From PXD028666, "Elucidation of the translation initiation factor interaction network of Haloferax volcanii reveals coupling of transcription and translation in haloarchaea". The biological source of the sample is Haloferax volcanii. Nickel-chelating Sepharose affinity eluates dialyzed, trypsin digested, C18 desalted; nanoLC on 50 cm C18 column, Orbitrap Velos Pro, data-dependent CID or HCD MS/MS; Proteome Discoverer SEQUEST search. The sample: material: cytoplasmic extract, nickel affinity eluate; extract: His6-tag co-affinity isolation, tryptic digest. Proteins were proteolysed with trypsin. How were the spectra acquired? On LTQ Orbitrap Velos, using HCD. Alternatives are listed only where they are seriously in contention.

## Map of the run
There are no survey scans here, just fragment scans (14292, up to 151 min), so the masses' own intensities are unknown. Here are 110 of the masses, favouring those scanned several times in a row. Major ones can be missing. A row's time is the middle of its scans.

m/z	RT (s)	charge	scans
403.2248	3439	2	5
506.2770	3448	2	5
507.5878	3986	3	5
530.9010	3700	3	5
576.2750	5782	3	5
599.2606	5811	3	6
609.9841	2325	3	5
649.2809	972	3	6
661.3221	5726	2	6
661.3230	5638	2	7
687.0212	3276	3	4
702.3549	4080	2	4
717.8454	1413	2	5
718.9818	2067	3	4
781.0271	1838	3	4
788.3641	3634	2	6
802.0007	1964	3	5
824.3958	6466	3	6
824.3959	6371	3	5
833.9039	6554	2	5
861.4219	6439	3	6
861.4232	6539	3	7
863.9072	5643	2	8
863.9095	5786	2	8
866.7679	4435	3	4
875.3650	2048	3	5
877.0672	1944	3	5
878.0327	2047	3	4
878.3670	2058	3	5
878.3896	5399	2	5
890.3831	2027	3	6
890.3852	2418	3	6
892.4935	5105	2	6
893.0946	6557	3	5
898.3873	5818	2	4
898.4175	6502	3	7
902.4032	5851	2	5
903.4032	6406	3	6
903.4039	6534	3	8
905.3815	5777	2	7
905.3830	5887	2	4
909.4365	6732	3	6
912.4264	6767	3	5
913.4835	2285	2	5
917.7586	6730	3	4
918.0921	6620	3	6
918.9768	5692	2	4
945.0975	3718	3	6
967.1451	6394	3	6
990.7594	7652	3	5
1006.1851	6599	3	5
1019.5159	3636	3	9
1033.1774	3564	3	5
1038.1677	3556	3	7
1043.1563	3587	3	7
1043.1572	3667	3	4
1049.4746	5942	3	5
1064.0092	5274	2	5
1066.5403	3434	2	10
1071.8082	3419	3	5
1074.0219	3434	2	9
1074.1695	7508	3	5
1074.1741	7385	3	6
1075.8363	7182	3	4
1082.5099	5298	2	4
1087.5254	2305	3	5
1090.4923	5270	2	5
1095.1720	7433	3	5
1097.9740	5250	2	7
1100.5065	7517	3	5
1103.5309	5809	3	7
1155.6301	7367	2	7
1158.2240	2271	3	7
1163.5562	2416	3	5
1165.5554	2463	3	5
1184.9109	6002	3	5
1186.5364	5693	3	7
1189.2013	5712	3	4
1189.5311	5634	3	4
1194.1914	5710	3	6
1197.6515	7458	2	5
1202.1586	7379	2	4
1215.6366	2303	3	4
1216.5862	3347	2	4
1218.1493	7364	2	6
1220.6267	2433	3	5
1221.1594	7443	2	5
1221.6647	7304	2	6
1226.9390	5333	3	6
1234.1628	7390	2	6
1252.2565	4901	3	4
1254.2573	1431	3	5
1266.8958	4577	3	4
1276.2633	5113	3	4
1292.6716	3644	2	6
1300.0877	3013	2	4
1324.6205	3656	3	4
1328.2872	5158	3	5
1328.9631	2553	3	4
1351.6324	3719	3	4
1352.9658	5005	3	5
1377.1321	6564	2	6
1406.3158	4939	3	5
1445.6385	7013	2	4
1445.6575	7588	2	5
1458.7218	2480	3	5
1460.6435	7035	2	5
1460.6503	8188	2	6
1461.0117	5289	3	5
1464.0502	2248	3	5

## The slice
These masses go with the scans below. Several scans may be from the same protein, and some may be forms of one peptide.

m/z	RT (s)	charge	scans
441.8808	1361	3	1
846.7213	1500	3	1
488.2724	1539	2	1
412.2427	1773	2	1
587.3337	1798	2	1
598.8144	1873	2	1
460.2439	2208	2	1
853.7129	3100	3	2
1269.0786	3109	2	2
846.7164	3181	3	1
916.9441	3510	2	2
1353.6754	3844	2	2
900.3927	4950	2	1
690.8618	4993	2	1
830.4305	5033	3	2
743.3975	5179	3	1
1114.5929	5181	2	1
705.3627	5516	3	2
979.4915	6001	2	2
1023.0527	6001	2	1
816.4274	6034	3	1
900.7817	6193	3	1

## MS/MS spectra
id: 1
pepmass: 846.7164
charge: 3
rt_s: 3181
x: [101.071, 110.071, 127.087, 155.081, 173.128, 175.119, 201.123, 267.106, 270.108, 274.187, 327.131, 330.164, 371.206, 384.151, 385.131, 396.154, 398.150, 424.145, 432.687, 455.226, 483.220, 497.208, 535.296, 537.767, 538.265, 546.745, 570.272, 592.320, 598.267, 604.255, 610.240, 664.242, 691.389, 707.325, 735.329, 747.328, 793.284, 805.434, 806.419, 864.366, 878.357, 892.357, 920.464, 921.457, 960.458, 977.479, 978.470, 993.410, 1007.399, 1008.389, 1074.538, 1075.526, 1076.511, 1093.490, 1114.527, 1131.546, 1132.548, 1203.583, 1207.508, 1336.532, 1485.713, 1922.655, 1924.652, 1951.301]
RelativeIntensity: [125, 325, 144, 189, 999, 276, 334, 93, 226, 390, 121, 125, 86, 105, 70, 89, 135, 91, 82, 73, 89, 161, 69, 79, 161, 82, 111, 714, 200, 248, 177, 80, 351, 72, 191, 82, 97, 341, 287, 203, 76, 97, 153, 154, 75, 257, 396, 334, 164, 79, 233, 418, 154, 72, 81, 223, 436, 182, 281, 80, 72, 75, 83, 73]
Labelled peaks: 173.128 [a2], 592.320 [y5], 1132.548 [y11], 1075.526 [y10], 978.470 [y9], 274.187 [y2], 691.389 [y6], 201.123 [b2], 993.410 [b8], 110.071 [imm. H], 806.419 [y7], 1207.508 [b10], 175.119 [y1], 604.255 [b10++], 270.108 [internal PGD], 864.366 [b7], 598.267 [b5], 735.329 [b6], 155.081 [internal GP], 1203.583 [y12], 538.265 [y10++], 497.208 [b8++], 921.457 [y8], 127.087 [internal GP-CO], 398.150 [internal EMH], 330.164 [b3], 101.071 [imm. Q], 327.131 [internal GPGD], 570.272 [a5], 396.154 [internal HEE], 371.206 [y3-NH3], 546.745 [b9++], 432.687 [b7++], 1114.527 [y11-H2O], 960.458 [y9-H2O], 707.325 [a6], 535.296 [y4]
Likeliest peptide: TVEMHHEEVDQAGPGDN(deam)VGFNVR, probability 70%; TVEMHHEEVDQ(deam)AGPGDNVGFNVR, probability 15%
The fragments leave the site open.
Source protein: Elongation factor 1-alpha (tuf, A0A6C0USX6)

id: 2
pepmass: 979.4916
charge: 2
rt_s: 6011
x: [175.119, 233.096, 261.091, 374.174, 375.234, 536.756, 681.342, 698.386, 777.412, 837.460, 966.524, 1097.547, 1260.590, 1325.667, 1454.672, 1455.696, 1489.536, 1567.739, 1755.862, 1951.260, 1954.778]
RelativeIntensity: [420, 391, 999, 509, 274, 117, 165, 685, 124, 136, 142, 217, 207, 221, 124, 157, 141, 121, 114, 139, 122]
Labelled peaks: 261.091 [b2], 698.386 [y6], 374.174 [b3], 175.119 [y1], 233.096 [a2], 375.234 [y3], 1097.547 [y9-NH3], 1260.590 [b10], 837.460 [y7-NH3]
Likeliest peptide: MELLEEVMERPPESIR, probability 90%
Source protein: Transcriptional regulator (FQA18_17945, A0A558FYM5)

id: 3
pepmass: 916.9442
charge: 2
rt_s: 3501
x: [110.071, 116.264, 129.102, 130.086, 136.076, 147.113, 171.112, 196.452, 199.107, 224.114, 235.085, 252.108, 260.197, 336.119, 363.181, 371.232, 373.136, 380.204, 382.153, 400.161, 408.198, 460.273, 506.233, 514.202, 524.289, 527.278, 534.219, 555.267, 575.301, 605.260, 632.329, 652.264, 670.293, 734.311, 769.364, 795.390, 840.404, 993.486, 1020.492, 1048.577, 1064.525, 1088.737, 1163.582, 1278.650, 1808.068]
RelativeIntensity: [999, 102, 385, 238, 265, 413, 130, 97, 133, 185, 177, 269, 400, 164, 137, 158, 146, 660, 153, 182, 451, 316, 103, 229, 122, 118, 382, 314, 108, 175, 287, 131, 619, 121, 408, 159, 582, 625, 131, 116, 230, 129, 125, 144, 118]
Labelled peaks: 110.071 [imm. H], 380.204 [a4], 993.486 [y9], 670.293 [b6], 840.404 [b8], 408.198 [b4], 147.113 [y1], 769.364 [b7], 260.197 [y2], 129.102 [a2], 534.219 [internal PTYGD], 460.273 [y4], 555.267 [b5], 632.329 [y6], 252.108 [internal NH], 136.076 [imm. Y], 130.086 [y1-NH3], 1064.525 [y10], 514.202 [internal NHFD], 224.114 [internal NH-CO], 400.161 [internal HFD], 605.260 [internal PTYGDA], 336.119 [internal YGD], 795.390 [y7], 371.232 [y3-H2O], 373.136 [internal GDAE], 199.107 [internal PT], 1020.492 [b10-H2O], 171.112 [internal VA], 1163.582 [y11], 575.301 [y5]
Likeliest peptide: GVNHFDVAPTYGDAELK, probability 99%
Source protein: Aldo/keto reductase (JK351_04475, A0A8T5CLV1)

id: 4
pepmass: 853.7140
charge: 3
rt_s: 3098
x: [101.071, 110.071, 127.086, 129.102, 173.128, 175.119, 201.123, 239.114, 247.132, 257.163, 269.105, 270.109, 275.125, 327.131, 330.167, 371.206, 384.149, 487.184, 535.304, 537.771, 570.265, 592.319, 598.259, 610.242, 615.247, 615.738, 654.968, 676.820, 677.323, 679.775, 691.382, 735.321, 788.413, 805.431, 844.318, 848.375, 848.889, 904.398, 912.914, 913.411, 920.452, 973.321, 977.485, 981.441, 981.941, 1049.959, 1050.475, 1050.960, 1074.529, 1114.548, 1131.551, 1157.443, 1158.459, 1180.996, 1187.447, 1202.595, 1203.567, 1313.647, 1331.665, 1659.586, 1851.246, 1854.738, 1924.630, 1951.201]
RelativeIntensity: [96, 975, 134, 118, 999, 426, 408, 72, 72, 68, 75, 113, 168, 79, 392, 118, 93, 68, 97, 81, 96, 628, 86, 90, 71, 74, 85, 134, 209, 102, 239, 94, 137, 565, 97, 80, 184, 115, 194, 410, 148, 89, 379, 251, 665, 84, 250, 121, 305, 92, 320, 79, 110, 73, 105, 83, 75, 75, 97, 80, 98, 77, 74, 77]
Labelled peaks: 173.128 [a2], 110.071 [imm. H], 592.319 [y5], 805.431 [y7], 175.119 [y1], 913.411 [y17++ M+1], 201.123 [b2], 330.167 [b3], 977.485 [y9], 1131.551 [y11], 1074.529 [y10], 981.441 [y18++], 691.382 [y6], 912.914 [y17++], 275.125 [internal HH], 920.452 [y8], 788.413 [y7-NH3], 371.206 [y3-NH3], 904.398 [y17-NH3++], 270.109 [internal PGD], 535.304 [y4], 101.071 [imm. Q], 735.321 [b6], 384.149 [internal PGDN], 1114.548 [y11-NH3], 598.259 [b5], 1049.959 [y19++], 1202.595 [y12], 537.771 [y10++], 848.375 [y16++], 327.131 [internal GPGD], 269.105 [internal MH], 1313.647 [y13-NH3], 247.132 [internal HH-CO], 615.247 [b10++], 257.163 [y2-NH3]
Likeliest peptide: TVEMHHEEVDQAGPGDNVGFNVR with a sodium ion in place of a proton (+21.982 Da); the site is not settled, probability 90%
Source protein: Elongation factor 1-alpha (tuf, A0A6C0USX6)

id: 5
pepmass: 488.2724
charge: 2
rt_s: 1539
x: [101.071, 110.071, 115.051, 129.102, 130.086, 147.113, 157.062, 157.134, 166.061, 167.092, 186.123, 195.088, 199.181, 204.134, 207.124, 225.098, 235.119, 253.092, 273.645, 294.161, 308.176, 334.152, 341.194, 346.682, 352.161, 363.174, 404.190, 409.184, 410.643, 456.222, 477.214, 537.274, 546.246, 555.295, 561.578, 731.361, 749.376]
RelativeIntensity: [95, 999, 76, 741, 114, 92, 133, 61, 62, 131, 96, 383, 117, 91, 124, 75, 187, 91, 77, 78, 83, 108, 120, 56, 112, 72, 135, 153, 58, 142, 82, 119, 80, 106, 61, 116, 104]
Labelled peaks: 110.071 [imm. H], 129.102 [y1-H2O], 409.184 [internal GHVD], 456.222 [y4], 341.194 [y3], 537.274 [y5-H2O], 199.181 [a2], 731.361 [y7-H2O], 130.086 [y1-NH3], 352.161 [internal HVD], 555.295 [y5], 749.376 [y7], 186.123 [y2-H2O], 147.113 [y1], 204.134 [y2], 346.682 [y6++]
Likeliest peptide: IIGHVDHGK, probability 99%
Source protein: Elongation factor 1-alpha (tuf, A0A6C0USX6)

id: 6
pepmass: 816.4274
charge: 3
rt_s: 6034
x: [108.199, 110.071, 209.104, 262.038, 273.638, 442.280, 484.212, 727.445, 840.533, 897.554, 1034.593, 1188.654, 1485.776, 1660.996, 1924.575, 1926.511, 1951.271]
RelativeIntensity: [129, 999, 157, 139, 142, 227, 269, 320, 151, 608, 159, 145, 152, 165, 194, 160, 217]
Labelled peaks: 110.071 [imm. H], 897.554 [y9], 727.445 [y7], 442.280 [y4], 1034.593 [y10], 209.104 [internal AH], 840.533 [y8]
Likeliest peptide: SESAHFDLGITTGPHGLSVVPGLR, probability 60%
Source protein: Uncharacterized protein (FQA18_07910, A0A558GBP1), if the peptide is right

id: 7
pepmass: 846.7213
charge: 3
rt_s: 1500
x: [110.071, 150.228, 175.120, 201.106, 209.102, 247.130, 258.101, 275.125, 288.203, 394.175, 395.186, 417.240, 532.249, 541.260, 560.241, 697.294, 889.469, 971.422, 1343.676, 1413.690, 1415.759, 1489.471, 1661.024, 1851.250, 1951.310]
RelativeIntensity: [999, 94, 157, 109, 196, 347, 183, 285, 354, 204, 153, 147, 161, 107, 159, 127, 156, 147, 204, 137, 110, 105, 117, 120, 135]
Labelled peaks: no ion series assigned
Likeliest peptide: none found

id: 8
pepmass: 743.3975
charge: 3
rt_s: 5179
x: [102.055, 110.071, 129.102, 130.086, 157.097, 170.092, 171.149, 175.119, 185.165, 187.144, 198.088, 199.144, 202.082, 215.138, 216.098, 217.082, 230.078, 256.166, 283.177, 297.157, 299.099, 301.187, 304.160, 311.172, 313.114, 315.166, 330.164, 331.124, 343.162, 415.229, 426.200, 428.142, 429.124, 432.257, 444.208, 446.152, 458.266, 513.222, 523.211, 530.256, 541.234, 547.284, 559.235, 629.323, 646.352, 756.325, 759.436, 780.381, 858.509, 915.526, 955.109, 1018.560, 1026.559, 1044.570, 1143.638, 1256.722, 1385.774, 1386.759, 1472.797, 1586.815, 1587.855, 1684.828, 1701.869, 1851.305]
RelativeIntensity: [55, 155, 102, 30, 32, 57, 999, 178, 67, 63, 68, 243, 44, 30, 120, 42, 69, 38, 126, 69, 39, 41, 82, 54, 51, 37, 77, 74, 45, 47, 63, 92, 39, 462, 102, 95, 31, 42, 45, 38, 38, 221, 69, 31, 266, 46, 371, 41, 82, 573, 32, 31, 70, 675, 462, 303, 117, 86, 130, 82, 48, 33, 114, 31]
Labelled peaks: 171.149 [a2], 1044.570 [y9], 915.526 [y8], 432.257 [y3], 1143.638 [y10], 759.436 [y6], 1256.722 [y11], 646.352 [y5], 199.144 [b2], 547.284 [y4], 175.119 [y1], 1472.797 [y13], 216.098 [internal GGT], 1385.774 [y12], 1701.869 [y15], 129.102 [internal VG-CO], 444.208 [internal TIDN], 446.152 [internal DNSE], 858.509 [y7], 304.160 [y2], 330.164 [internal TID], 331.124 [internal NSE], 1026.559 [y9-H2O], 230.078 [internal DN], 198.088 [internal GGT-H2O], 187.144 [internal TI-CO], 102.055 [imm. E], 313.114 [internal NSE-H2O], 415.229 [y3-NH3], 343.162 [internal IDN], 202.082 [internal NS], 217.082 [internal SE], 530.256 [y4-NH3], 256.166 [b3], 315.166 [y5-NH3++], 1684.828 [y15-NH3], 157.097 [internal VG], 629.323 [y5-NH3], 458.266 [y8++], 215.138 [internal TI]
Likeliest peptide: VVGGTIDNSELVEGVIVDKER, probability 99%
Source protein: Thermosome subunit 1 (cct1, O30561)

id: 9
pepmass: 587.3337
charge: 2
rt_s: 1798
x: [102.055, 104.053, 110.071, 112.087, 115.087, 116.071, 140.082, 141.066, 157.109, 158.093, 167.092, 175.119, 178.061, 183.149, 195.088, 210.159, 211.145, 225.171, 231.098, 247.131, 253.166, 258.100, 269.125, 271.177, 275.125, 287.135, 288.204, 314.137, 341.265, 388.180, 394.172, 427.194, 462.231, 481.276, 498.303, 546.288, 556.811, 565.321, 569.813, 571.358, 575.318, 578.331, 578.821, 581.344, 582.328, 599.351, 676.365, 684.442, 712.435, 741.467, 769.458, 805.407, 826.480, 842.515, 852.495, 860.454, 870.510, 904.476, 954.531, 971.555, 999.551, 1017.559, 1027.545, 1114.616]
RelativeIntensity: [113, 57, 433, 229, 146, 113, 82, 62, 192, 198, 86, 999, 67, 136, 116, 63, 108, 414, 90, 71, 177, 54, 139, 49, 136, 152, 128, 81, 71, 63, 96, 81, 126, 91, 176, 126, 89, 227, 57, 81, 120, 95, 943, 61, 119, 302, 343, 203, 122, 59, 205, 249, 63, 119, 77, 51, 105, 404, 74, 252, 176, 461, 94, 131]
Labelled peaks: 175.119 [y1], 578.821 [parent-NH3++], 1017.559 [y9], 904.476 [y8], 676.365 [y6], 599.351 [b5], 971.555 [a9], 805.407 [y7], 112.087 [imm. R-NH3], 769.458 [b7], 684.442 [a6], 158.093 [y1-NH3], 157.109 [y1-H2O], 253.166 [b2-NH3], 498.303 [b4], 999.551 [b9], 287.135 [y2-NH3], 462.231 [y4], 712.435 [b6], 575.318 [y5], 582.328 [b5-NH3], 842.515 [a8], 102.055 [imm. E], 870.510 [b8], 578.331 [parent-H2O++], 481.276 [b4-NH3], 231.098 [internal ET], 571.358 [a5], 852.495 [b8-H2O], 341.265 [a3], 388.180 [y3-NH3], 581.344 [b5-H2O], 741.467 [a7]
Likeliest peptide: RLVETIGTER, probability 99%
Source protein: NAD(P)/FAD-dependent oxidoreductase (JK351_17155, A0A8T5C4U4)

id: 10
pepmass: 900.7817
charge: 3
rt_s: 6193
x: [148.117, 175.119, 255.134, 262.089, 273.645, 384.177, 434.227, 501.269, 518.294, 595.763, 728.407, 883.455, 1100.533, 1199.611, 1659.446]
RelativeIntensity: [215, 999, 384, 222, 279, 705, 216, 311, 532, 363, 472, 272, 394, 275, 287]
Labelled peaks: 175.119 [y1], 728.407 [y7], 1100.533 [y11], 501.269 [y4], 1199.611 [y12], 262.089 [b2]
Likeliest peptide: NM(ox)ITGASQADNAVLVVAADDGVAPQTR, probability 60%
Source protein: Elongation factor 1-alpha (tuf, A0A6C0USX6), if the peptide is right

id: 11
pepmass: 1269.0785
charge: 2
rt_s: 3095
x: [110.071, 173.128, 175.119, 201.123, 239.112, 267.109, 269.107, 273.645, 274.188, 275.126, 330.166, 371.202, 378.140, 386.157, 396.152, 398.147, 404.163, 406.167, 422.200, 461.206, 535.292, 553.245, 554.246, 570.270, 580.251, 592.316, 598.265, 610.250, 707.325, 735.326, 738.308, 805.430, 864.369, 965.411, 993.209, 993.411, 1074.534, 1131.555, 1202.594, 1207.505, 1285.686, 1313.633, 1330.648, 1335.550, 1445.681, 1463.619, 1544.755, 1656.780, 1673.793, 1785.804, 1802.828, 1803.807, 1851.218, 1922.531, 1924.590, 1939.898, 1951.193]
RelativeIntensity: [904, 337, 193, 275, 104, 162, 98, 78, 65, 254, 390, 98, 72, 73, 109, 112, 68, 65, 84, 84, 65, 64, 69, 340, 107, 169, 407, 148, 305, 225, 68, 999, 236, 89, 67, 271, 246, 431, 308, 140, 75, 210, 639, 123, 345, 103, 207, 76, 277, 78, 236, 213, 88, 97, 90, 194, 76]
Relative to scan 4, the neutral mass is about 21.98 Da lighter. Shared peaks include scan 4's b6, y1, y4, y5, y7, y10, y11 and y12.
Labelled peaks: 805.430 [y7], 110.071 [imm. H], 1330.648 [y13], 1131.555 [y11], 598.265 [b5], 330.166 [b3], 1445.681 [y14], 570.270 [a5], 173.128 [a2], 1202.594 [y12], 707.325 [a6], 1673.793 [y16], 201.123 [b2], 993.411 [b8], 275.126 [internal HH], 1074.534 [y10], 1802.828 [y17], 864.369 [b7], 735.326 [b6], 1313.633 [y13-NH3], 1544.755 [y15], 1939.898 [y18], 175.119 [y1], 592.316 [y5], 267.109 [internal HE], 1207.505 [b10], 1335.550 [b11], 398.147 [internal EMH], 396.152 [internal HEE], 580.251 [b5-H2O], 239.112 [internal HE-CO], 1463.619 [b13], 371.202 [y3-NH3], 269.107 [internal MH], 965.411 [a8], 461.206 [b4], 1785.804 [y17-NH3], 1656.780 [y16-NH3], 378.140 [internal HEE-H2O], 274.188 [y2], 406.167 [internal MHH], 535.292 [y4]
Likeliest peptide: TVEMHHEEVDQAGPGDNVGFNVR, probability 99%
Source protein: Elongation factor 1-alpha (tuf, A0A6C0USX6)

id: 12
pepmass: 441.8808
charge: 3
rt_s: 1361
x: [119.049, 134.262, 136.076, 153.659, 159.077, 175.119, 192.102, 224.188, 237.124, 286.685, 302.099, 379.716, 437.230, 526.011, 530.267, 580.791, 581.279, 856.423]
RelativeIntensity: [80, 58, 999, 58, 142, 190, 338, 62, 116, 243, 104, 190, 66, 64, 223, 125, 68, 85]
Labelled peaks: 136.076 [imm. Y], 286.685 [y4++], 530.267 [y9++], 175.119 [y1], 379.716 [y6++], 159.077 [internal TG], 580.791 [y10++], 237.124 [a2], 302.099 [internal GED], 856.423 [y7-NH3], 437.230 [y7++]
Likeliest peptide: YTGEDADQLRR, probability 99%
Source protein: Translation initiation factor 1A (tif1A2, D4GRU5)

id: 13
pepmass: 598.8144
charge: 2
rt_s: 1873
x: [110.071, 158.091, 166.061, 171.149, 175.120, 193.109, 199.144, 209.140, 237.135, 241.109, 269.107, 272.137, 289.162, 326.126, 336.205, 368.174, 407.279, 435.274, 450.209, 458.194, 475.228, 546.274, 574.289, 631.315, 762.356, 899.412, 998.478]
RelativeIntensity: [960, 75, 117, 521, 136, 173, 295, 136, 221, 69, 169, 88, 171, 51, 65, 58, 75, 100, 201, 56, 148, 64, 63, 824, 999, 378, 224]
Labelled peaks: 762.356 [y8], 110.071 [imm. H], 631.315 [y7], 171.149 [a2], 899.412 [y9], 199.144 [b2], 998.478 [y10], 237.135 [internal VH], 450.209 [y9++], 289.162 [y3], 269.107 [internal HM], 475.228 [y5], 175.120 [y1], 209.140 [internal VH-CO], 435.274 [b4], 272.137 [y3-NH3], 407.279 [a4], 158.091 [y1-NH3], 241.109 [internal HM-CO], 336.205 [internal VVH], 574.289 [y6], 368.174 [internal VHM], 458.194 [y5-NH3], 326.126 [internal HMG]
Likeliest peptide: VVVHMGVGEGGR, probability 99%
Source protein: Large ribosomal subunit protein uL5 (rpl5, P50559)

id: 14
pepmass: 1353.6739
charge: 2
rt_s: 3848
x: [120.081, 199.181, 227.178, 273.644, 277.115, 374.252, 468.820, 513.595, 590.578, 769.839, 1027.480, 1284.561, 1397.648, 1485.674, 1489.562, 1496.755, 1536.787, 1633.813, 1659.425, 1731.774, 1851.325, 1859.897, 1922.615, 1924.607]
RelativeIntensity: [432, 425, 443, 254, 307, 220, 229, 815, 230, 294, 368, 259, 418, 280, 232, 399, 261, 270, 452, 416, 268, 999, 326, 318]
Labelled peaks: 1859.897 [y15], 227.178 [b2], 120.081 [imm. F], 199.181 [a2], 1397.648 [y11], 1496.755 [y12], 1027.480 [y8], 1633.813 [y13], 1284.561 [y10]
Likeliest peptide: LLFETGSVPEHVIEQHREEAEEK, probability 90%
Source protein: Elongation factor 1-alpha (tuf, A0A6C0USX6)

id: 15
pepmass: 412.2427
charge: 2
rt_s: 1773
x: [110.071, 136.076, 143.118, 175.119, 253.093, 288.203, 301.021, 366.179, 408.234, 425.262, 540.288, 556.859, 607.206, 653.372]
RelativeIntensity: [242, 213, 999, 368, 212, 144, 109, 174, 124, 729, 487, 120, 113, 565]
Labelled peaks: 143.118 [a2], 425.262 [y3], 653.372 [y5], 540.288 [y4], 175.119 [y1], 110.071 [imm. H], 253.093 [internal DH], 366.179 [internal IDH], 288.203 [y2], 408.234 [y3-NH3]
Likeliest peptide: AVIDHLR, probability 95%
Source protein: Conditioned medium-induced protein 2 (cmi2, Q8X276)

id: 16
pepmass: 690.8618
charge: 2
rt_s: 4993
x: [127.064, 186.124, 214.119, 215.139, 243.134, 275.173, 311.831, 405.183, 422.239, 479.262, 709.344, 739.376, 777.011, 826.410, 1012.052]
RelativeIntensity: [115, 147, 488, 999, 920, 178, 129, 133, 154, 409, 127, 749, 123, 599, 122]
Labelled peaks: 215.139 [a2], 243.134 [b2], 739.376 [y7], 826.410 [y8], 214.119 [internal VN], 479.262 [y5], 275.173 [y3], 422.239 [y4], 186.124 [internal VN-CO]
Likeliest peptide: LEVNVSPYGFGAK, probability 99%
Source protein: Conditioned medium-induced protein 2 (cmi2, Q8X276)

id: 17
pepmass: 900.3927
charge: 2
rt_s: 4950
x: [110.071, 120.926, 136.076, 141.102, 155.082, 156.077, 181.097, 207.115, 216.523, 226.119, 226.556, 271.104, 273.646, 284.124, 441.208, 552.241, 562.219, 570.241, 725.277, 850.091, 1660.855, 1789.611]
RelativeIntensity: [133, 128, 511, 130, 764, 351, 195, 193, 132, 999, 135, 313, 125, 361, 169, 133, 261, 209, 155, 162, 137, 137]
Labelled peaks: 226.119 [b3-H2O], 155.082 [b2-H2O], 136.076 [imm. Y], 284.124 [internal PAD], 156.077 [y1], 271.104 [y2], 570.241 [y5], 441.208 [y4], 725.277 [internal PADYDY], 110.071 [imm. H], 552.241 [y5-H2O]
Likeliest peptide: ATAYPADYDYVEGLDH, probability 90%
Source protein: DUF309 domain-containing protein (FQA18_10130, A0A558GAH2)

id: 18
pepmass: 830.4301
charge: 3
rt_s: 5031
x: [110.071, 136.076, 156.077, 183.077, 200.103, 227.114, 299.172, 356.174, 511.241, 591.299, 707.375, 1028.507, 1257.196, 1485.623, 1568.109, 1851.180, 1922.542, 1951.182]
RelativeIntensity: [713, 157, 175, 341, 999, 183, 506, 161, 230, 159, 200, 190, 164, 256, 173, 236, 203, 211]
Labelled peaks: 200.103 [b2], 110.071 [imm. H], 299.172 [b3], 183.077 [b2-NH3], 511.241 [y4], 227.114 [y2], 156.077 [y1], 356.174 [internal FHA], 136.076 [imm. Y]
Likeliest peptide: AQVVVMQHPSVITAGYTPVFHAH, probability 90%
Source protein: Elongation factor 1-alpha (tuf, A0A6C0USX6)

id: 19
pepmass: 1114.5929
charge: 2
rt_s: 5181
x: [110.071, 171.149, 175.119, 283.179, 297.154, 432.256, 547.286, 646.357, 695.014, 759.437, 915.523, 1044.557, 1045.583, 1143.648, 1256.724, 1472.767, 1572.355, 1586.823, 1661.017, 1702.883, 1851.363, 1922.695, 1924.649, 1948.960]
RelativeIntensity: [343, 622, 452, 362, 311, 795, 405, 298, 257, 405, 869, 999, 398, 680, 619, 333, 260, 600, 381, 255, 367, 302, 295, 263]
Same neutral mass as scan 8, in a different charge state and at about the same time. Shared peaks include that scan's y4, y5, y6, y8, y9, y10, y11 and y13.
Labelled peaks: 1044.557 [y9], 915.523 [y8], 432.256 [y3], 1143.648 [y10], 171.149 [a2], 1256.724 [y11], 1586.823 [y14], 175.119 [y1], 547.286 [y4], 759.437 [y6], 1472.767 [y13], 646.357 [y5]
Likeliest peptide: VVGGTIDNSELVEGVIVDKER, probability 99%
Source protein: Thermosome subunit 1 (cct1, O30561)

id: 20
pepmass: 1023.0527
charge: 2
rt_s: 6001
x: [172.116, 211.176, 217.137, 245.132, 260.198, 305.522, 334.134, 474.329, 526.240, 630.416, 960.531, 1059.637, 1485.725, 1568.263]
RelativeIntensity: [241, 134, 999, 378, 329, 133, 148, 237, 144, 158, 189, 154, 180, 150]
Labelled peaks: 217.137 [a2], 245.132 [b2], 260.198 [y2], 474.329 [y4], 960.531 [y9], 630.416 [y6]
Likeliest peptide: MLVDSGGQVVVTNDGVTILK, probability 90%
Source protein: Thermosome subunit 1 (cct1, O30561)

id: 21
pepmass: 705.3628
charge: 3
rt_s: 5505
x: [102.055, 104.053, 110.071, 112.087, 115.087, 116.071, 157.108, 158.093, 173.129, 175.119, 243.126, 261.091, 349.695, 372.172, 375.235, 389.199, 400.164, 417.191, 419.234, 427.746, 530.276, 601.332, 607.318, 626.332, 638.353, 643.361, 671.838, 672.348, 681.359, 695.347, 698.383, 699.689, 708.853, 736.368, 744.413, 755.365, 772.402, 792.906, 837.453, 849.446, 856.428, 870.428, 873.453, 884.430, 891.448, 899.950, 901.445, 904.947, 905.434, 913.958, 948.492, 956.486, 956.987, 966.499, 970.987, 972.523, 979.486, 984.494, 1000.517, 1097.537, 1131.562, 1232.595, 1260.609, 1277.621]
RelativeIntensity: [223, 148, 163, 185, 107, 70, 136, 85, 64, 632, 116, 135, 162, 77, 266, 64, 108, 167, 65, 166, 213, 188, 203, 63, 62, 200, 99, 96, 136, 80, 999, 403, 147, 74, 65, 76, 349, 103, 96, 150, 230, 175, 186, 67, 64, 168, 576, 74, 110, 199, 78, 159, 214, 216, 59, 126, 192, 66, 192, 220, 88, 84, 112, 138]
Relative to scan 2, the neutral mass is about 156.10 Da heavier. Recurring here: that scan's y1, y3 and y6. Moved by the same mass: that scan's b2 to 417.191 (b3 here), b3 to 530.276 (b4 here).
Labelled peaks: 698.383 [y6], 175.119 [y1], 901.445 [b7], 699.689 [parent-NH3+++], 772.402 [b6], 375.235 [y3], 102.055 [imm. E], 1097.537 [y9-NH3], 966.499 [y8-NH3], 530.276 [b4], 607.318 [y10++], 643.361 [b5], 979.486 [y16++], 1000.517 [b8], 601.332 [y5], 873.453 [a7], 112.087 [imm. R-NH3], 870.428 [b14++], 417.191 [b3], 427.746 [y7++], 349.695 [y6++], 849.446 [y14++], 104.053 [imm. M], 708.853 [b11++], 681.359 [y6-NH3], 157.108 [y1-H2O], 261.091 [internal ME], 972.523 [a8], 1260.609 [b10], 905.434 [b15-NH3++], 400.164 [b3-NH3], 792.906 [y13++], 671.838 [y11++], 837.453 [y7-NH3], 1131.562 [b9], 158.093 [y1-NH3], 1232.595 [a10], 904.947 [b15-H2O++], 736.368 [y12++], 884.430 [b7-NH3], 419.234 [y7-NH3++], 389.199 [a3], 626.332 [b5-NH3], 970.987 [y16-NH3++]
Likeliest peptide: RMELLEEVMERPPESIR, probability 99%
Source protein: Transcriptional regulator (FQA18_17945, A0A558FYM5)

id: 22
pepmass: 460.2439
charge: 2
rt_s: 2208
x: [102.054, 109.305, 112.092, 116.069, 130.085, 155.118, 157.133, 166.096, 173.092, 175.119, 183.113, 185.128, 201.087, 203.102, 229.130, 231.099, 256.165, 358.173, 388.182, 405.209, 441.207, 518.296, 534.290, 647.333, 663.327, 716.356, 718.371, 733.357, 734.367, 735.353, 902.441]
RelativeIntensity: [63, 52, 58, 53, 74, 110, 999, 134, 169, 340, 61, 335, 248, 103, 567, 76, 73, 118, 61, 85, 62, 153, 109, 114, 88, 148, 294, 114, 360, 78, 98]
Labelled peaks: no ion series assigned
Likeliest peptide: unidentified

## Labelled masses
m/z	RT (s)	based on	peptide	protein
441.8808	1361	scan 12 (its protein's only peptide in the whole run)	YTGEDADQLRR	tif1A2 (rests on one peptide)
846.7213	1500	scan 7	not assigned	-
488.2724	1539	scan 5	IIGHVDHGK	tuf
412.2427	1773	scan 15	AVIDHLR	cmi2
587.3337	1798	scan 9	RLVETIGTER	NAD(P)/FAD-dependent oxidoreductase (A0A8T5C4U4)
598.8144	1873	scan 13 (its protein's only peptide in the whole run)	VVVHMGVGEGGR	rpl5 (rests on one peptide)
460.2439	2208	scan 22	not assigned	-
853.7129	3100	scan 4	TVEMHHEEVDQAGPGDNVGFNVR and a sodium ion in place of a proton (+21.982 Da), position not fixed by the fragments	tuf
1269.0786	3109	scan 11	TVEMHHEEVDQAGPGDNVGFNVR	tuf
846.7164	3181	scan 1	TVEMHHEEVDQAGPGDN(deam)VGFNVR (site uncertain)	tuf
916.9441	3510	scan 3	GVNHFDVAPTYGDAELK	Aldo/keto reductase (A0A8T5CLV1)
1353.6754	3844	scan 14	LLFETGSVPEHVIEQHREEAEEK	tuf
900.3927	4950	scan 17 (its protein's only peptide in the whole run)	ATAYPADYDYVEGLDH	DUF309 domain-containing protein (A0A558GAH2) (rests on one peptide)
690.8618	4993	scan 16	LEVNVSPYGFGAK	cmi2
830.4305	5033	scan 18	AQVVVMQHPSVITAGYTPVFHAH	tuf
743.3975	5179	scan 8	VVGGTIDNSELVEGVIVDKER	cct1
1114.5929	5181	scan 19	VVGGTIDNSELVEGVIVDKER	cct1
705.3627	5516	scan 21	RMELLEEVMERPPESIR	Transcriptional regulator (A0A558FYM5)
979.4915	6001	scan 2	MELLEEVMERPPESIR	Transcriptional regulator (A0A558FYM5)
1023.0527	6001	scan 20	MLVDSGGQVVVTNDGVTILK	cct1
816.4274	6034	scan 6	SESAHFDLGITTGPHGLSVVPGLR (uncertain)	Uncharacterized protein (A0A558GBP1), if the peptide is right
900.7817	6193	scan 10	NM(ox)ITGASQADNAVLVVAADDGVAPQTR (uncertain)	tuf, if the peptide is right

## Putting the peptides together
- Scans 1, 4, 5, 11, 14 and 18: 4 peptides of Elongation factor 1-alpha (tuf, A0A6C0USX6). These scans cover residues 11-19, 26-48, 269-291 and 319-341 of its 421 residues. Scan 10 may belong here too.
- Scans 2 and 21: 2 peptides of Transcriptional regulator (FQA18_17945, A0A558FYM5). These scans cover residues 75-91 of its 155 residues.
- Scans 8, 19 and 20: 2 peptides of Thermosome subunit 1 (cct1, O30561). These scans cover residues 53-72 and 203-223 of its 560 residues.
- Scans 15 and 16: 2 peptides of Conditioned medium-induced protein 2 (cmi2, Q8X276). These scans cover residues 42-48 and 76-88 of its 217 residues.